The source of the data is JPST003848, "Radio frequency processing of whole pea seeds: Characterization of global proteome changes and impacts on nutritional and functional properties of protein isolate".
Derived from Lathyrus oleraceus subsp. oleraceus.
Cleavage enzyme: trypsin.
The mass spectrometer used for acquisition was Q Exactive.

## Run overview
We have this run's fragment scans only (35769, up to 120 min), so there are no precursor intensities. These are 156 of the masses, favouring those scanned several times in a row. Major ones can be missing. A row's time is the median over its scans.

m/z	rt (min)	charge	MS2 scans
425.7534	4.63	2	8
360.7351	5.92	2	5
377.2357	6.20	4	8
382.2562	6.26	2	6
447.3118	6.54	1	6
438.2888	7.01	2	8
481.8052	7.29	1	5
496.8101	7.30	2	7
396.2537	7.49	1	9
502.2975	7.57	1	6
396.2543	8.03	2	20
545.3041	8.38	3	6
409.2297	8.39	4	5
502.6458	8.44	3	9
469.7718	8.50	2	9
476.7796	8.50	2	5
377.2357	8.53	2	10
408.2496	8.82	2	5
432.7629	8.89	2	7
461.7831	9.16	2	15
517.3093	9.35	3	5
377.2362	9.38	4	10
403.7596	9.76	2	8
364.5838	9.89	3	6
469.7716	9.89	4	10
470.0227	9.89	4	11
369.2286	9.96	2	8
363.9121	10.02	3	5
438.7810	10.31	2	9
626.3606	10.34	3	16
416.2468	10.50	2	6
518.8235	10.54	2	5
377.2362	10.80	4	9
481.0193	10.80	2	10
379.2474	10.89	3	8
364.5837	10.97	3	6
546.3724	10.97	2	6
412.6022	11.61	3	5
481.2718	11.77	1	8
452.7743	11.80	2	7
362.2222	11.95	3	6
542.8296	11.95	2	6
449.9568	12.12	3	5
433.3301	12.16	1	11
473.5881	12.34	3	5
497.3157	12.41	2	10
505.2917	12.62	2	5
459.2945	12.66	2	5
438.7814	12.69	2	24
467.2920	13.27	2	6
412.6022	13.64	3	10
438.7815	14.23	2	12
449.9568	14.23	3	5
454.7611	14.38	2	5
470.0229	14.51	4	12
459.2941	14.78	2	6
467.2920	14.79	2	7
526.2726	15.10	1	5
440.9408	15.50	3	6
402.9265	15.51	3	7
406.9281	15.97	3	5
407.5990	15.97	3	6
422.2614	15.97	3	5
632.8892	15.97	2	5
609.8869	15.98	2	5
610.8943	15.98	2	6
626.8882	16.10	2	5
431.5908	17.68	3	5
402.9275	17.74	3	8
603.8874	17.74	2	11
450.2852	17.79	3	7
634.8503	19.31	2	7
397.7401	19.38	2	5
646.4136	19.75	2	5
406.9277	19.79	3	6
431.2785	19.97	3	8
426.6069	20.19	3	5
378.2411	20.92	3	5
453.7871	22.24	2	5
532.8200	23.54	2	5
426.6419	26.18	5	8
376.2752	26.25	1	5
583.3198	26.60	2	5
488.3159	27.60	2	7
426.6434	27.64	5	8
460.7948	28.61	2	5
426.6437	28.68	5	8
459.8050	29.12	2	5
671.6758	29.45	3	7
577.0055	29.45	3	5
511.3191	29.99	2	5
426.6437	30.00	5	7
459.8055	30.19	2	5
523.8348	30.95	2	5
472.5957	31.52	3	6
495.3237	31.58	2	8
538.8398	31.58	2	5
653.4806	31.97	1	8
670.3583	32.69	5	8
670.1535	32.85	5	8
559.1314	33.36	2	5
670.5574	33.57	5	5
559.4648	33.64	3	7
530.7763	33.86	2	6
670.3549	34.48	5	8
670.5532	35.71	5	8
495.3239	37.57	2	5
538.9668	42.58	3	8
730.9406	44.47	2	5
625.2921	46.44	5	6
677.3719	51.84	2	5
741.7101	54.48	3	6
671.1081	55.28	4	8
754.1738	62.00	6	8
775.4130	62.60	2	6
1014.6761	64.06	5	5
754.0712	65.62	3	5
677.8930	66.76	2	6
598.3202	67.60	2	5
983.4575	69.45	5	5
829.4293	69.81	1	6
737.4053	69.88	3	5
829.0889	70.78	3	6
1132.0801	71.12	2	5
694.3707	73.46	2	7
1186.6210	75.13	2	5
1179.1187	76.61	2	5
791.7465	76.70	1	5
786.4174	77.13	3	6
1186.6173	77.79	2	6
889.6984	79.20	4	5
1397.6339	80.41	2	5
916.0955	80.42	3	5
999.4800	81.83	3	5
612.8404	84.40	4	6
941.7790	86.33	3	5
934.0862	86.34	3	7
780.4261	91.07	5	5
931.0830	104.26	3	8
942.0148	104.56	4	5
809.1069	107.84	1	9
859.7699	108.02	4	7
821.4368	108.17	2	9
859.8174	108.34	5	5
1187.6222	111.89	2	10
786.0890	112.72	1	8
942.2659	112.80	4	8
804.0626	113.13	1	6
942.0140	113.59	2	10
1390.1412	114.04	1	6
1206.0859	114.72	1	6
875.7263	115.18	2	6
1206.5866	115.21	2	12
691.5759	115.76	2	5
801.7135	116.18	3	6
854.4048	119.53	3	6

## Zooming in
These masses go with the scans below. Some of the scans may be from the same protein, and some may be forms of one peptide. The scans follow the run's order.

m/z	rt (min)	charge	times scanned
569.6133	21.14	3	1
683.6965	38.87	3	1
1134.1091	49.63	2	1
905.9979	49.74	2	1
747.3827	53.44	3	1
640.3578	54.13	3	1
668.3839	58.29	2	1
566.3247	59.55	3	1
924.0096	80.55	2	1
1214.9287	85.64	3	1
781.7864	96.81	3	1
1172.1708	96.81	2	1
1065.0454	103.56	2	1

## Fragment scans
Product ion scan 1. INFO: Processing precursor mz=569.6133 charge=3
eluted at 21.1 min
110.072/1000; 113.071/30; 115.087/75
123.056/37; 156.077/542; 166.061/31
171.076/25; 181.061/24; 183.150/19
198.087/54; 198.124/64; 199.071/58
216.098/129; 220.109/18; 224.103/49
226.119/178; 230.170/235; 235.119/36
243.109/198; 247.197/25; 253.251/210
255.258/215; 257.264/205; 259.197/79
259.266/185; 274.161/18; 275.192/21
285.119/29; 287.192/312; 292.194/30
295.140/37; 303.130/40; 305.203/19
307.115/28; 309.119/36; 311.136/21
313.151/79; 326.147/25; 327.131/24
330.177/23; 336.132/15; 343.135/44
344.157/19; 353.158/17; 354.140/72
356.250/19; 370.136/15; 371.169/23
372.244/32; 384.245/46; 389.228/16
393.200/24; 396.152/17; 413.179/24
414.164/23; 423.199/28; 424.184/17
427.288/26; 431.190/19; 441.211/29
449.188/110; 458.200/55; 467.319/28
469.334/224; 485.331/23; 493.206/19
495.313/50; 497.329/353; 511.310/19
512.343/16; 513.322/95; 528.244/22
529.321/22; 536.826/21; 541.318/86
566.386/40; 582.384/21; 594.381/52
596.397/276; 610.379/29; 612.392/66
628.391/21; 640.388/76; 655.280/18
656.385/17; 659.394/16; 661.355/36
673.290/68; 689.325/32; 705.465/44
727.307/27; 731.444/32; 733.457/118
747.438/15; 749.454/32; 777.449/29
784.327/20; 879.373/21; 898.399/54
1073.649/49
Shortlist: no reliable match

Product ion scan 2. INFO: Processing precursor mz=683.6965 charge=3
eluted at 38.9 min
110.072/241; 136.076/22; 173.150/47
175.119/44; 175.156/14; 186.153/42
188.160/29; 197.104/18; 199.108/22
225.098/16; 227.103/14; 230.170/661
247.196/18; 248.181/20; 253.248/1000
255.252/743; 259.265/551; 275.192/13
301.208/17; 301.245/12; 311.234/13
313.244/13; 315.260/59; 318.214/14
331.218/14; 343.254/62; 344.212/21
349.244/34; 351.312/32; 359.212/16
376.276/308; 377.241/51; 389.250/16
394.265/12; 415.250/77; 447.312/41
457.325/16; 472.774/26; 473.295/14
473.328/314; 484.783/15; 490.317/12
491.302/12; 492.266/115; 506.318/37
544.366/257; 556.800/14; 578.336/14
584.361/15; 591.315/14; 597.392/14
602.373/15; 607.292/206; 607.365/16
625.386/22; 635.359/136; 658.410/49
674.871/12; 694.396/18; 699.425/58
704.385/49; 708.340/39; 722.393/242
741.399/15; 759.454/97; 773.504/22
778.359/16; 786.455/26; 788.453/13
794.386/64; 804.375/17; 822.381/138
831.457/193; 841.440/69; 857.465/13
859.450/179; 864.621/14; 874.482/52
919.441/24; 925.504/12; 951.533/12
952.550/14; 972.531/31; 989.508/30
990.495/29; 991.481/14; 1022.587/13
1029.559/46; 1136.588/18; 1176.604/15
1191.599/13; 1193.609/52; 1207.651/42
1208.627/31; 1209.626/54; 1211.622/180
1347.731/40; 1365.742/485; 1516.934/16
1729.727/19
Shortlist:
- [TMT6plex]-IYESHIGM[Oxidation]SSPEPK[TMT6plex] (firm, 99%)
Peak labels:
230.17,whole tag
473.33,y2
376.28,y1
722.39,b4
110.07,immonium H
831.46,a5
859.45,b5
635.36,b3
841.44,b5-H2O
343.25,b1
315.26,a1
699.43,y4
704.39,b4-H2O
1029.56,b7
506.32,b2
972.53,b6
786.46,y5
136.08,immonium Y
694.40,a4
607.37,a3
602.37,y3
584.36,y3-H2O
Further peaks fit a co-eluting peptide: [TMT6plex]-FDDTNPAK[TMT6plex] [z=2] - y2 447.31, b2 492.27, y3 544.37, b3 607.29, y4 658.41, b4 708.34, y5 759.45, b5 822.38, y6 874.48, b6 919.44, y7 989.51

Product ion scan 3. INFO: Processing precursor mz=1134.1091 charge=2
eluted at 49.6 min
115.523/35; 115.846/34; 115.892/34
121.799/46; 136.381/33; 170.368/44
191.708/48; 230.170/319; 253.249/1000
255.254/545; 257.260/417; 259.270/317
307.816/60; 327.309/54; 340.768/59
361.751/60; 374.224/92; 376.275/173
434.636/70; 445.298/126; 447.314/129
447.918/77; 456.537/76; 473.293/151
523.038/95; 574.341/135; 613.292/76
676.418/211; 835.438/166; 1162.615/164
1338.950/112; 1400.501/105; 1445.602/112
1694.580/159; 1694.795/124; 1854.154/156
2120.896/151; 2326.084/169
Shortlist:
- [TMT6plex]-GSVTSSSLVDVNTDTQAK[TMT6plex] (good, 90%)
Peak labels:
230.17,whole tag
676.42,y4
376.28,y1
835.44,b7
1162.62,b10
473.29,b3
574.34,b4
447.31,y2
445.30,a3
374.22,b2

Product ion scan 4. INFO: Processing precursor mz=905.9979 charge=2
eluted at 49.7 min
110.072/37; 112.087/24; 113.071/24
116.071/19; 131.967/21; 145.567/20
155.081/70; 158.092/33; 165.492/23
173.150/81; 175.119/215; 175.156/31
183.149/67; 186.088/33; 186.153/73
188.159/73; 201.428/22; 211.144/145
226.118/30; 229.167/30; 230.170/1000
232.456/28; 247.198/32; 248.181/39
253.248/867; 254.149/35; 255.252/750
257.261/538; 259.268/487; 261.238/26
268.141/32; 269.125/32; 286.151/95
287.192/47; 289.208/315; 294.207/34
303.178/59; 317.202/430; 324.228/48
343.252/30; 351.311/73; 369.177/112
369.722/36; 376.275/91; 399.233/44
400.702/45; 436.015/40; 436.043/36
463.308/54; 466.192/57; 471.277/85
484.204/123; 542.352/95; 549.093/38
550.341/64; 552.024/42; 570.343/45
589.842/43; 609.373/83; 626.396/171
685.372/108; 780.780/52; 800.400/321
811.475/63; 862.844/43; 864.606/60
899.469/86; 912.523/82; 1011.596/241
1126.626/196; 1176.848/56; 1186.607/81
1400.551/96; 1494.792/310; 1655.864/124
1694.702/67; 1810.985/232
Shortlist:
- [TMT6plex]-SPGVDDVTGQPLIQR (firm, 99%)
Peak labels:
230.17,whole tag
317.20,b1
800.40,b6
289.21,a1
1494.79,y14
1011.60,y9
1810.99,prec
175.12,y1
1126.63,y10
626.40,y5
484.20,int. PGVDD
369.18,int. PGVD
685.37,b5
286.15,y2-NH3
542.35,a4
899.47,b7
471.28,b3
609.37,y5-NH3
912.52,y8
811.48,y7
303.18,y2
324.23,int. PLI
570.34,b4
399.23,y3-NH3
254.15,int. PGV
158.09,y1-NH3
112.09,immonium R-NH3

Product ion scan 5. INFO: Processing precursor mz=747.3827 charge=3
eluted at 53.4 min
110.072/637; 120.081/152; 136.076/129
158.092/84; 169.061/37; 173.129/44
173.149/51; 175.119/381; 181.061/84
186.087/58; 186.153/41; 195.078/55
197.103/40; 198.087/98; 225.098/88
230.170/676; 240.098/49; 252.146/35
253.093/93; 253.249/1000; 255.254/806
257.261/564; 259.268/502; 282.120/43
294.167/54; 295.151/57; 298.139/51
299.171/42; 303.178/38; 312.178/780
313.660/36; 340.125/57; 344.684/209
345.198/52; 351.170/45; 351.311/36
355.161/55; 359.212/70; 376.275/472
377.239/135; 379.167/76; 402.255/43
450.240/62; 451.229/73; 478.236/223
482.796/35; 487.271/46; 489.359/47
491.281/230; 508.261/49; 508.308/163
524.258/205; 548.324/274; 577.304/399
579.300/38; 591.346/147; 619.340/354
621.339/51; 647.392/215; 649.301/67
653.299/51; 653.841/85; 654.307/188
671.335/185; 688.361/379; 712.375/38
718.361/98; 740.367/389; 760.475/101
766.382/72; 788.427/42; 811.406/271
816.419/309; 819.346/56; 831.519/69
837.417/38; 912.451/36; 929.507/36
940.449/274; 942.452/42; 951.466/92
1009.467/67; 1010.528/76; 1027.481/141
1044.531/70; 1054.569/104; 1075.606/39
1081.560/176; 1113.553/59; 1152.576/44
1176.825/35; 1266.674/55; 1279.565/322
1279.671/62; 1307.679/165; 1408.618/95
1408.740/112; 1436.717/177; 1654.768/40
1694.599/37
Shortlist:
- [+229.1629]-C[+45.9877]VVYAESHDQALVGDK[+229.1629] as its M+2 isotope (good, 85%)
Peak labels:
230.17,whole tag
110.07,immonium H
376.28,y1
577.30,b3
740.37,b4
1279.57,b9
940.45,b6
548.32,y3
811.41,b5
478.24,b2
647.39,y4
1027.48,b7
136.08,immonium Y
760.48,y5
379.17,b1
831.52,y6
1009.47,b7-H2O
450.24,a2
340.13,int. SHD
351.17,a1
712.38,a4
912.45,a6

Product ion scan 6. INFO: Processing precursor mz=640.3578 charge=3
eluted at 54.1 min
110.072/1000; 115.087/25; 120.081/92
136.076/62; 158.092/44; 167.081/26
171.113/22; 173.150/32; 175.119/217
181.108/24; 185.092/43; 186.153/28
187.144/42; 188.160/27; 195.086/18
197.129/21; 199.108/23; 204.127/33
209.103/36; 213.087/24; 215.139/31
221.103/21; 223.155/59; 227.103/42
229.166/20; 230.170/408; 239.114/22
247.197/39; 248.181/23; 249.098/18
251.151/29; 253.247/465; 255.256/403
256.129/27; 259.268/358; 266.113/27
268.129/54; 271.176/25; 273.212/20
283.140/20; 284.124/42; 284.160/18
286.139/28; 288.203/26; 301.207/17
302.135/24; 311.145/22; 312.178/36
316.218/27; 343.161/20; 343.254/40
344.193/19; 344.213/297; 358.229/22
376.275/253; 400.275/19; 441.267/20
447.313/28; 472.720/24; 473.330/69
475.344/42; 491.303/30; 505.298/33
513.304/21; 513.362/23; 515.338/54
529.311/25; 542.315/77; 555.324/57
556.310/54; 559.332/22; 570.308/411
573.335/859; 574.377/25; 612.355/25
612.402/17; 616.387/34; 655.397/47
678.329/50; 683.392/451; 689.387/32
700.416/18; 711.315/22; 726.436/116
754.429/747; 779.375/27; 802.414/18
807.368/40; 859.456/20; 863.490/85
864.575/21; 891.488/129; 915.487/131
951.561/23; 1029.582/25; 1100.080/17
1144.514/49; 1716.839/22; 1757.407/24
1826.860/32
Shortlist:
- [TMT6plex]-NPELAHILNDPSTLR (firm, 99%)
Peak labels:
110.07,immonium H
573.34,y5
754.43,b5
683.39,b4
570.31,b3
230.17,whole tag
344.21,b1
175.12,y1
915.49,y8
891.49,b6
726.44,a5
863.49,a6
542.32,a3
223.16,int. HI-CO
555.32,y5-H2O
556.31,y5-NH3
268.13,int. PST-H2O
655.40,a4
158.09,y1-NH3
185.09,int. PS
187.14,int. TL-CO
227.10,int. PE
209.10,int. AH
215.14,int. TL
251.15,int. HI
286.14,int. PST
316.22,a1
288.20,y2
167.08,int. PS-H2O
271.18,y2-NH3
213.09,int. DP
181.11,int. AH-CO
199.11,int. PE-CO
559.33,b8++
197.13,int. TL-H2O
343.16,int. LND
441.27,b2

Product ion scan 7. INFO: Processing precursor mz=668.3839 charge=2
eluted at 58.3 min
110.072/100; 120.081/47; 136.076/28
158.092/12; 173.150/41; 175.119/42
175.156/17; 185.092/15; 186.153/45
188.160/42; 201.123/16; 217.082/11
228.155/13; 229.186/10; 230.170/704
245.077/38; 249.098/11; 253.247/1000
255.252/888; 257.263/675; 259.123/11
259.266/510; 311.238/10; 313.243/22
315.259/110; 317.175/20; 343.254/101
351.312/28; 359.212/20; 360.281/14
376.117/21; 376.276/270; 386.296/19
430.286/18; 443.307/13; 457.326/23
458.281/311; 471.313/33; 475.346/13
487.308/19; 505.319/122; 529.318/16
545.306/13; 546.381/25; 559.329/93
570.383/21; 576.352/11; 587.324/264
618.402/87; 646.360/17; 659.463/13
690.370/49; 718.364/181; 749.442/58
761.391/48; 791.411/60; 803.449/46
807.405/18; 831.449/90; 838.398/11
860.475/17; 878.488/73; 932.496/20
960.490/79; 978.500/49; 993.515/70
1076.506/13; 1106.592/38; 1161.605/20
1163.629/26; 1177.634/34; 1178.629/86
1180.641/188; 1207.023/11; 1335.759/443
Shortlist:
- [TMT6plex]-LDEMLEK[TMT6plex] (firm, 98%)
Peak labels:
230.17,whole tag
1335.76,prec
458.28,b2
376.28,y1
587.32,b3
718.36,b4
505.32,y2
315.26,a1
343.25,b1
559.33,a3
831.45,b5
618.40,y3
960.49,b6
878.49,y5
993.52,y6
749.44,y4
690.37,a4
803.45,a5
376.12,int. DEM
932.50,a6
487.31,y2-H2O
430.29,a2
860.48,y5-H2O

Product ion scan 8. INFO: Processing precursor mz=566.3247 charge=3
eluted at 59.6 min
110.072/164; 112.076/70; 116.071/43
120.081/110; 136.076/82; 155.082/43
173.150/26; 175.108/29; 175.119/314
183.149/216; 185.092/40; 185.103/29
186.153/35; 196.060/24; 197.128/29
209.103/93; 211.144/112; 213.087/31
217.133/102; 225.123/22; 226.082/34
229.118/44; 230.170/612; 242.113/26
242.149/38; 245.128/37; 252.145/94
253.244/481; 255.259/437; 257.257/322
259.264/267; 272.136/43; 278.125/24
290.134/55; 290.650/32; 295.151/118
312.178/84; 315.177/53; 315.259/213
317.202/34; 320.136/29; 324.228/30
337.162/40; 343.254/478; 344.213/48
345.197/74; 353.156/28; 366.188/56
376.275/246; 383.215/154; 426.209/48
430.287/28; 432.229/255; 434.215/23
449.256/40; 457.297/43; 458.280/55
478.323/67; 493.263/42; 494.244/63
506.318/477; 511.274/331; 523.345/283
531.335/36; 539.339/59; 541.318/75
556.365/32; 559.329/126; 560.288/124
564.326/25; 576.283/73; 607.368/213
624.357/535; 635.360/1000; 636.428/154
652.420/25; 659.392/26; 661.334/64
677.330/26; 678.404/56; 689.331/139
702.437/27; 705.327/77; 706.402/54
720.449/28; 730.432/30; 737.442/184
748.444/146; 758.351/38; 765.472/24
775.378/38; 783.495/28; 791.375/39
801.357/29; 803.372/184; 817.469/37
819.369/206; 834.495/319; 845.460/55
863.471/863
Shortlist:
- [TMT6plex]-IYEIDPLLQAHR (firm, 99%)
Peak labels:
635.36,b3
863.47,b5
230.17,whole tag
624.36,y5
343.25,b1
506.32,b2
511.27,y4
834.50,y7
175.12,y1
183.15,int. PL-CO
607.37,a3
315.26,a1
737.44,y6
110.07,immonium H
383.22,y3
748.44,b4
295.15,y2-NH3
211.14,int. PL
209.10,int. AH
312.18,y2
136.08,immonium Y
478.32,a2
494.24,y4-NH3
366.19,y3-NH3
845.46,b5-H2O
229.12,int. ID
493.26,y4-H2O
337.16,int. QAH
185.09,int. DP-CO
242.15,int. LQ
817.47,y7-NH3
213.09,int. DP
730.43,b4-H2O
324.23,int. PLL
720.45,a4

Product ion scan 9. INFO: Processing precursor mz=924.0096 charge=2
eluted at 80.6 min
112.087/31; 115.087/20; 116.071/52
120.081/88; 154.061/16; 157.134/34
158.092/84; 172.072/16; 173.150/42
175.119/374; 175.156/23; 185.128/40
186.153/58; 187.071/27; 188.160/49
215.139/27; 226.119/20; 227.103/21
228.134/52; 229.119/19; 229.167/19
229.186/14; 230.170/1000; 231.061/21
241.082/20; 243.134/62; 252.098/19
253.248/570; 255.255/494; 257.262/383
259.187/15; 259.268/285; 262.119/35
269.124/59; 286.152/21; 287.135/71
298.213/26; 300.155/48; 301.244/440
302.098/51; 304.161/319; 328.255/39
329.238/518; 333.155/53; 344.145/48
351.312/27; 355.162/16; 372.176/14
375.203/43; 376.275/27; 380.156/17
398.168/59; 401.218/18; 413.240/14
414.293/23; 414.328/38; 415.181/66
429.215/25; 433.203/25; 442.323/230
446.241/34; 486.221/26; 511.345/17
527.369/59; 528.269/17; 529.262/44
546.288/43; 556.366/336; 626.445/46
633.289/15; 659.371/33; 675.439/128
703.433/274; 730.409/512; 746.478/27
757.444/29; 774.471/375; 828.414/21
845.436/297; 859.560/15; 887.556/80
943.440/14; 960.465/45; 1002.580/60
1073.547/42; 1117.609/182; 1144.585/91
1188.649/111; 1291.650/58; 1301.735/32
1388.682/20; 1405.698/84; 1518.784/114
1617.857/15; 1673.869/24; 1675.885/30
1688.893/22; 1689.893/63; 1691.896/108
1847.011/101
Shortlist:
- [TMT6plex]-VLNFAIDDAILEER (firm, 99%)
Peak labels:
230.17,whole tag
329.24,b1
730.41,y6
301.24,a1
774.47,b5
175.12,y1
556.37,b3
304.16,y2
845.44,y7
703.43,b4
442.32,b2
1117.61,b8
675.44,a4
1518.78,y13
1188.65,b9
1847.01,prec
1144.59,y10
120.08,immonium F
1405.70,y12
158.09,y1-NH3
887.56,b6
287.14,y2-NH3
415.18,int. AIDD
243.13,int. LE
1002.58,b7
1291.65,y11
333.16,int. NFA
228.13,int. LN
302.10,int. DDA
300.16,int. AID
344.15,int. IDD
960.47,y8
529.26,y4-NH3
546.29,y4
375.20,int. LNF
1073.55,y9
185.13,int. AI
414.33,a2
262.12,int. NF
157.13,int. AI-CO
446.24,int. LNFA
659.37,y5
1301.74,b10
112.09,immonium R-NH3
757.44,b5-NH3
746.48,a5
187.07,int. DA
215.14,int. LE-CO
298.21,int. AIL
433.20,y3
828.41,y7-NH3
286.15,y2-H2O
231.06,int. DD
229.12,int. ID
859.56,a6
413.24,int. DAIL
372.18,int. LEE
943.44,y8-NH3

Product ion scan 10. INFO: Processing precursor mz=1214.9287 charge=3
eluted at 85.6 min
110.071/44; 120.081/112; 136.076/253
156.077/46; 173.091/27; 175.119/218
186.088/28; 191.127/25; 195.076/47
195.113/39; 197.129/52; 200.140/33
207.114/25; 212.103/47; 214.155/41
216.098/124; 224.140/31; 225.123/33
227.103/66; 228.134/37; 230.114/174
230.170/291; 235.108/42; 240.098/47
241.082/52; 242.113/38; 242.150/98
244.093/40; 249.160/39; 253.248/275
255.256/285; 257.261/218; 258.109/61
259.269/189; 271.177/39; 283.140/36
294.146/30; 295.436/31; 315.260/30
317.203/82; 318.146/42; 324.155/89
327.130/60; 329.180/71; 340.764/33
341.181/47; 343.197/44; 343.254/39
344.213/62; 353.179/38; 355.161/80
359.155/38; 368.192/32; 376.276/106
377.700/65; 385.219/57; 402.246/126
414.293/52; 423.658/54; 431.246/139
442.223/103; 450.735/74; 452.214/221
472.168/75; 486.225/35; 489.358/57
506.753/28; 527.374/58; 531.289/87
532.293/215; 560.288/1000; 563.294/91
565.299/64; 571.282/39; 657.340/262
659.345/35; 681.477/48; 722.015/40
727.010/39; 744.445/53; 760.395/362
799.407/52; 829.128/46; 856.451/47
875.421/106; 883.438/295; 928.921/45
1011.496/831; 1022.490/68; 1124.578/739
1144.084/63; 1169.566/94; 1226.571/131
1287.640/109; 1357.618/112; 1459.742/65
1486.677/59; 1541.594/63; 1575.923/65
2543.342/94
Shortlist:
- [TMT6plex]-SNEPPEQLYATQLSQLQEMGFFDTQENIR (firm, 99%)
Peak labels:
560.29,b3
1011.50,b7
1124.58,b8
760.40,y6
883.44,b6
230.17,whole tag
657.34,b4
136.08,immonium Y
452.21,int. PPEQ
175.12,y1
532.29,a3
230.11,int. TQ
431.25,b2
1226.57,y10
402.25,y3
216.10,int. SQ
120.08,immonium F
1357.62,y11
1287.64,b9
875.42,y7
242.15,int. QL
1169.57,y9
324.16,int. EPP
531.29,y4
317.20,b1
355.16,int. PEQ
329.18,int. QLS
1022.49,y8
227.10,int. EP
1459.74,b11
565.30,int. PPEQL
258.11,int. EQ
1486.68,y12
385.22,y3-NH3
212.10,int. TQ-H2O
240.10,int. EQ-H2O
343.20,int. TQL
235.11,int. YA
214.16,int. QL-CO
244.09,int. NE
195.11,int. PP
271.18,y2-NH3
359.16,int. TQE
228.13,int. NI
659.35,y5
200.14,int. NI-CO
173.09,int. AT
207.11,int. YA-CO

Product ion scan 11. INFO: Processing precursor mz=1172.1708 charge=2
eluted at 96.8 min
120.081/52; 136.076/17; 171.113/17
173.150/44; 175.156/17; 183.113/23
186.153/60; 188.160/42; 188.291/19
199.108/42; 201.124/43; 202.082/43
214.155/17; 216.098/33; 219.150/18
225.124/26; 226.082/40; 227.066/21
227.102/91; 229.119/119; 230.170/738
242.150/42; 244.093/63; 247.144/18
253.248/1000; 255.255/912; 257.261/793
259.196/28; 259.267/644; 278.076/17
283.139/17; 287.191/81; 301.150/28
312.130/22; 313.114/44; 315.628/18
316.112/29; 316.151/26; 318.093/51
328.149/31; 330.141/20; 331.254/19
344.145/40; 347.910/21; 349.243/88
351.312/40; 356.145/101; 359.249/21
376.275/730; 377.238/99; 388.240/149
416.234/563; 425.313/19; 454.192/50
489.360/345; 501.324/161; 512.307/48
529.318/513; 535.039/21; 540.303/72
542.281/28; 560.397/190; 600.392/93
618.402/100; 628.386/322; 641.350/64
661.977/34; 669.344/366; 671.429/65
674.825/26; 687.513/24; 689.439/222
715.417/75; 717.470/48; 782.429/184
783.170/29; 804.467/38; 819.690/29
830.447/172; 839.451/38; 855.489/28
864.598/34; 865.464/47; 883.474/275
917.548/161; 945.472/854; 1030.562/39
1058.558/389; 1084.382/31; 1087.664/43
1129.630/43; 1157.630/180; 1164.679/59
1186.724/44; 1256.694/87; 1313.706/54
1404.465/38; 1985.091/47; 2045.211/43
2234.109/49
Shortlist:
- [TMT6plex]-GELVSDDLVVGIIDEAIK[TMT6plex] (firm, 99%)
Peak labels:
945.47,b7
230.17,whole tag
376.28,y1
416.23,b2
529.32,b3
1058.56,b8
489.36,y2
628.39,b4
689.44,y4
560.40,y3
1157.63,b9
830.45,b6
501.32,a3
917.55,y6
388.24,a2
229.12,int. DL
600.39,a4
1256.69,b10
287.19,b1
715.42,b5
671.43,y4-H2O
1313.71,b11
318.09,int. SDD
1186.72,y9
201.12,int. DL-CO
1087.66,y8
1129.63,a9
344.15,int. DDL
1030.56,a8
804.47,y5
316.11,int. DEA
259.20,a1
359.25,y1-NH3
171.11,int. GI

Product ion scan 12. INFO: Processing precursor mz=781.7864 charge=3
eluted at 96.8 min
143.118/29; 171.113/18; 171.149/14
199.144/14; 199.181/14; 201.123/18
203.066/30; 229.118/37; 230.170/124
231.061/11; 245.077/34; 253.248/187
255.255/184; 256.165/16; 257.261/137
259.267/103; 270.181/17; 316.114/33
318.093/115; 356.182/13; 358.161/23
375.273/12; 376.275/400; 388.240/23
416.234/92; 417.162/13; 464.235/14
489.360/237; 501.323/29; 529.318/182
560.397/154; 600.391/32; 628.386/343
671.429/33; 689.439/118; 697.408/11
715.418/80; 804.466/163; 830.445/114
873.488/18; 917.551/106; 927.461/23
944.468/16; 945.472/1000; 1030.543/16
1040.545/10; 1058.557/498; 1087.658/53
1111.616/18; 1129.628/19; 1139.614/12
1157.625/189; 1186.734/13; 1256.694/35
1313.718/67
Same neutral mass as scan 11, at another charge and at about the same time. The peaks in common include that scan's y1, y2, y3, y4, y5, y6, y8 and y9.
Shortlist:
- [TMT6plex]-GELVSDDLVVGIIDEAIK[TMT6plex] (firm, 99%)
Peak labels:
945.47,b7
1058.56,b8
376.28,y1
628.39,b4
489.36,y2
1157.63,b9
529.32,b3
804.47,y5
560.40,y3
230.17,whole tag
689.44,y4
318.09,int. SDD
830.45,b6
917.55,y6
416.23,b2
715.42,b5
1313.72,b11
1087.66,y8
229.12,int. DL
1256.69,b10
245.08,int. DE
316.11,int. DEA
671.43,y4-H2O
600.39,a4
203.07,int. SD
143.12,int. GI-CO
501.32,a3
927.46,b7-H2O
358.16,int. IDE
388.24,a2
1129.63,a9
201.12,int. DL-CO
171.11,int. GI
270.18,int. VGI
256.17,int. VVG
199.14,int. VV
171.15,int. VV-CO
417.16,int. VSDD
1186.73,y9
1139.61,b9-H2O
697.41,b5-H2O
231.06,int. DD
1040.55,b8-H2O

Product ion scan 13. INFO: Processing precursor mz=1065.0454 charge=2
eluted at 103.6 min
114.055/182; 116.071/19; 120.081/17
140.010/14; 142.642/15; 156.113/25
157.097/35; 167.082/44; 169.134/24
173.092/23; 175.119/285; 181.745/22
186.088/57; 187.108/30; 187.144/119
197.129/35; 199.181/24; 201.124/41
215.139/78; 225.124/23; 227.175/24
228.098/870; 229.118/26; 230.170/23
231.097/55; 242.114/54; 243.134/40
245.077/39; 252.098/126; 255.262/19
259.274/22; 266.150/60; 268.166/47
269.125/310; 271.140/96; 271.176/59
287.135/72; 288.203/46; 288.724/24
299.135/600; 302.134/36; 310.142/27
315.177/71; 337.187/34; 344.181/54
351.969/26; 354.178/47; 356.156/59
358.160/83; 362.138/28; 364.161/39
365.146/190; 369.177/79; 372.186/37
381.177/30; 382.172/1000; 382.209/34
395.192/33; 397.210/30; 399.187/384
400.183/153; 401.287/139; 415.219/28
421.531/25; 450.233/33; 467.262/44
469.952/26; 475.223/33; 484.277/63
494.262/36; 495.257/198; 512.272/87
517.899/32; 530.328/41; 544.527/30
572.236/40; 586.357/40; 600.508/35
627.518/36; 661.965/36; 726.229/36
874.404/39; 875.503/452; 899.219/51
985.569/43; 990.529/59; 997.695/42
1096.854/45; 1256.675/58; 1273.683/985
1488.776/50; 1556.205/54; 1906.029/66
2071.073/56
Shortlist:
- [Acetyl]-ANATLEDVPSVDLMTELLR (firm, 99%)
Peak labels:
382.17,b4-H2O
1273.68,y11
228.10,b2
299.14,b3
875.50,y7
399.19,int. DVPS
269.13,int. NAT-H2O
175.12,y1
495.26,b5-H2O
114.06,b1
400.18,b4
401.29,y3
187.14,int. TL-CO
271.14,a3
512.27,int. PSVDL
358.16,int. LED
215.14,int. TL
287.14,int. NAT
271.18,y2-NH3
990.53,y8
186.09,int. NA
231.10,int. TE
344.18,int. TLE
288.20,y2
530.33,y4
201.12,int. DL-CO
243.13,int. LE
245.08,int. ED
372.19,a4
302.13,int. SVD
197.13,int. VP
475.22,int. LMTE
187.11,int. SV
415.22,int. ATLE
362.14,int. MTE
229.12,int. DL
199.18,int. LL-CO
227.18,int. LL
169.13,int. VP-CO
225.12,int. LE-H2O
173.09,int. AT

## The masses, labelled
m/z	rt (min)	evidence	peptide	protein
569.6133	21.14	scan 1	unknown	-
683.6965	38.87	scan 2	[TMT6plex]-IYESHIGM[Oxidation]SSPEPK[TMT6plex]	SBEI
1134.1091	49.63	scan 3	[TMT6plex]-GSVTSSSLVDVNTDTQAK[TMT6plex]	SBEI
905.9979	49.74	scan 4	[TMT6plex]-SPGVDDVTGQPLIQR	adenylate kinase (A0A9D5AS10)
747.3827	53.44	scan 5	[+229.1629]-C[+45.9877]VVYAESHDQALVGDK[+229.1629] as its M+2 isotope	SBEI
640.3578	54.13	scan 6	[TMT6plex]-NPELAHILNDPSTLR	Uncharacterized protein (A0A9D4YLB5)
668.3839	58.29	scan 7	[TMT6plex]-LDEMLEK[TMT6plex]	adenylate kinase (A0A9D5AS10)
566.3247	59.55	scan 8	[TMT6plex]-IYEIDPLLQAHR	SBEI
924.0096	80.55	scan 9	[TMT6plex]-VLNFAIDDAILEER	adenylate kinase (A0A9D5AS10)
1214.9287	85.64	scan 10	[TMT6plex]-SNEPPEQLYATQLSQLQEMGFFDTQENIR	Uncharacterized protein (A0A9D4YLB5)
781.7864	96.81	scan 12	[TMT6plex]-GELVSDDLVVGIIDEAIK[TMT6plex]	adenylate kinase (A0A9D5AS10)
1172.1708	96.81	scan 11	[TMT6plex]-GELVSDDLVVGIIDEAIK[TMT6plex]	adenylate kinase (A0A9D5AS10)
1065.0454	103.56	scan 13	[Acetyl]-ANATLEDVPSVDLMTELLR	adenylate kinase (A0A9D5AS10)

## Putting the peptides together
- Scans 2, 3, 5 and 8: 4 peptides of 1,4-alpha-glucan-branching enzyme 1, chloroplastic/amyloplastic (SBEI, Q41058). These scans cover residues 124-141, 168-179, 336-349 and 609-624 of its 922 residues.
- Scans 4, 7, 9, 11, 12 and 13: 5 peptides of adenylate kinase (KIW84_042018, A0A9D5AS10). These scans cover residues 2-20, 85-102, 125-131, 139-152 and 175-189 of its 243 residues.
- Scans 6 and 10: 2 peptides of Uncharacterized protein (KIW84_024358, A0A9D4YLB5). These scans cover residues 207-221 and 491-519 of its 541 residues.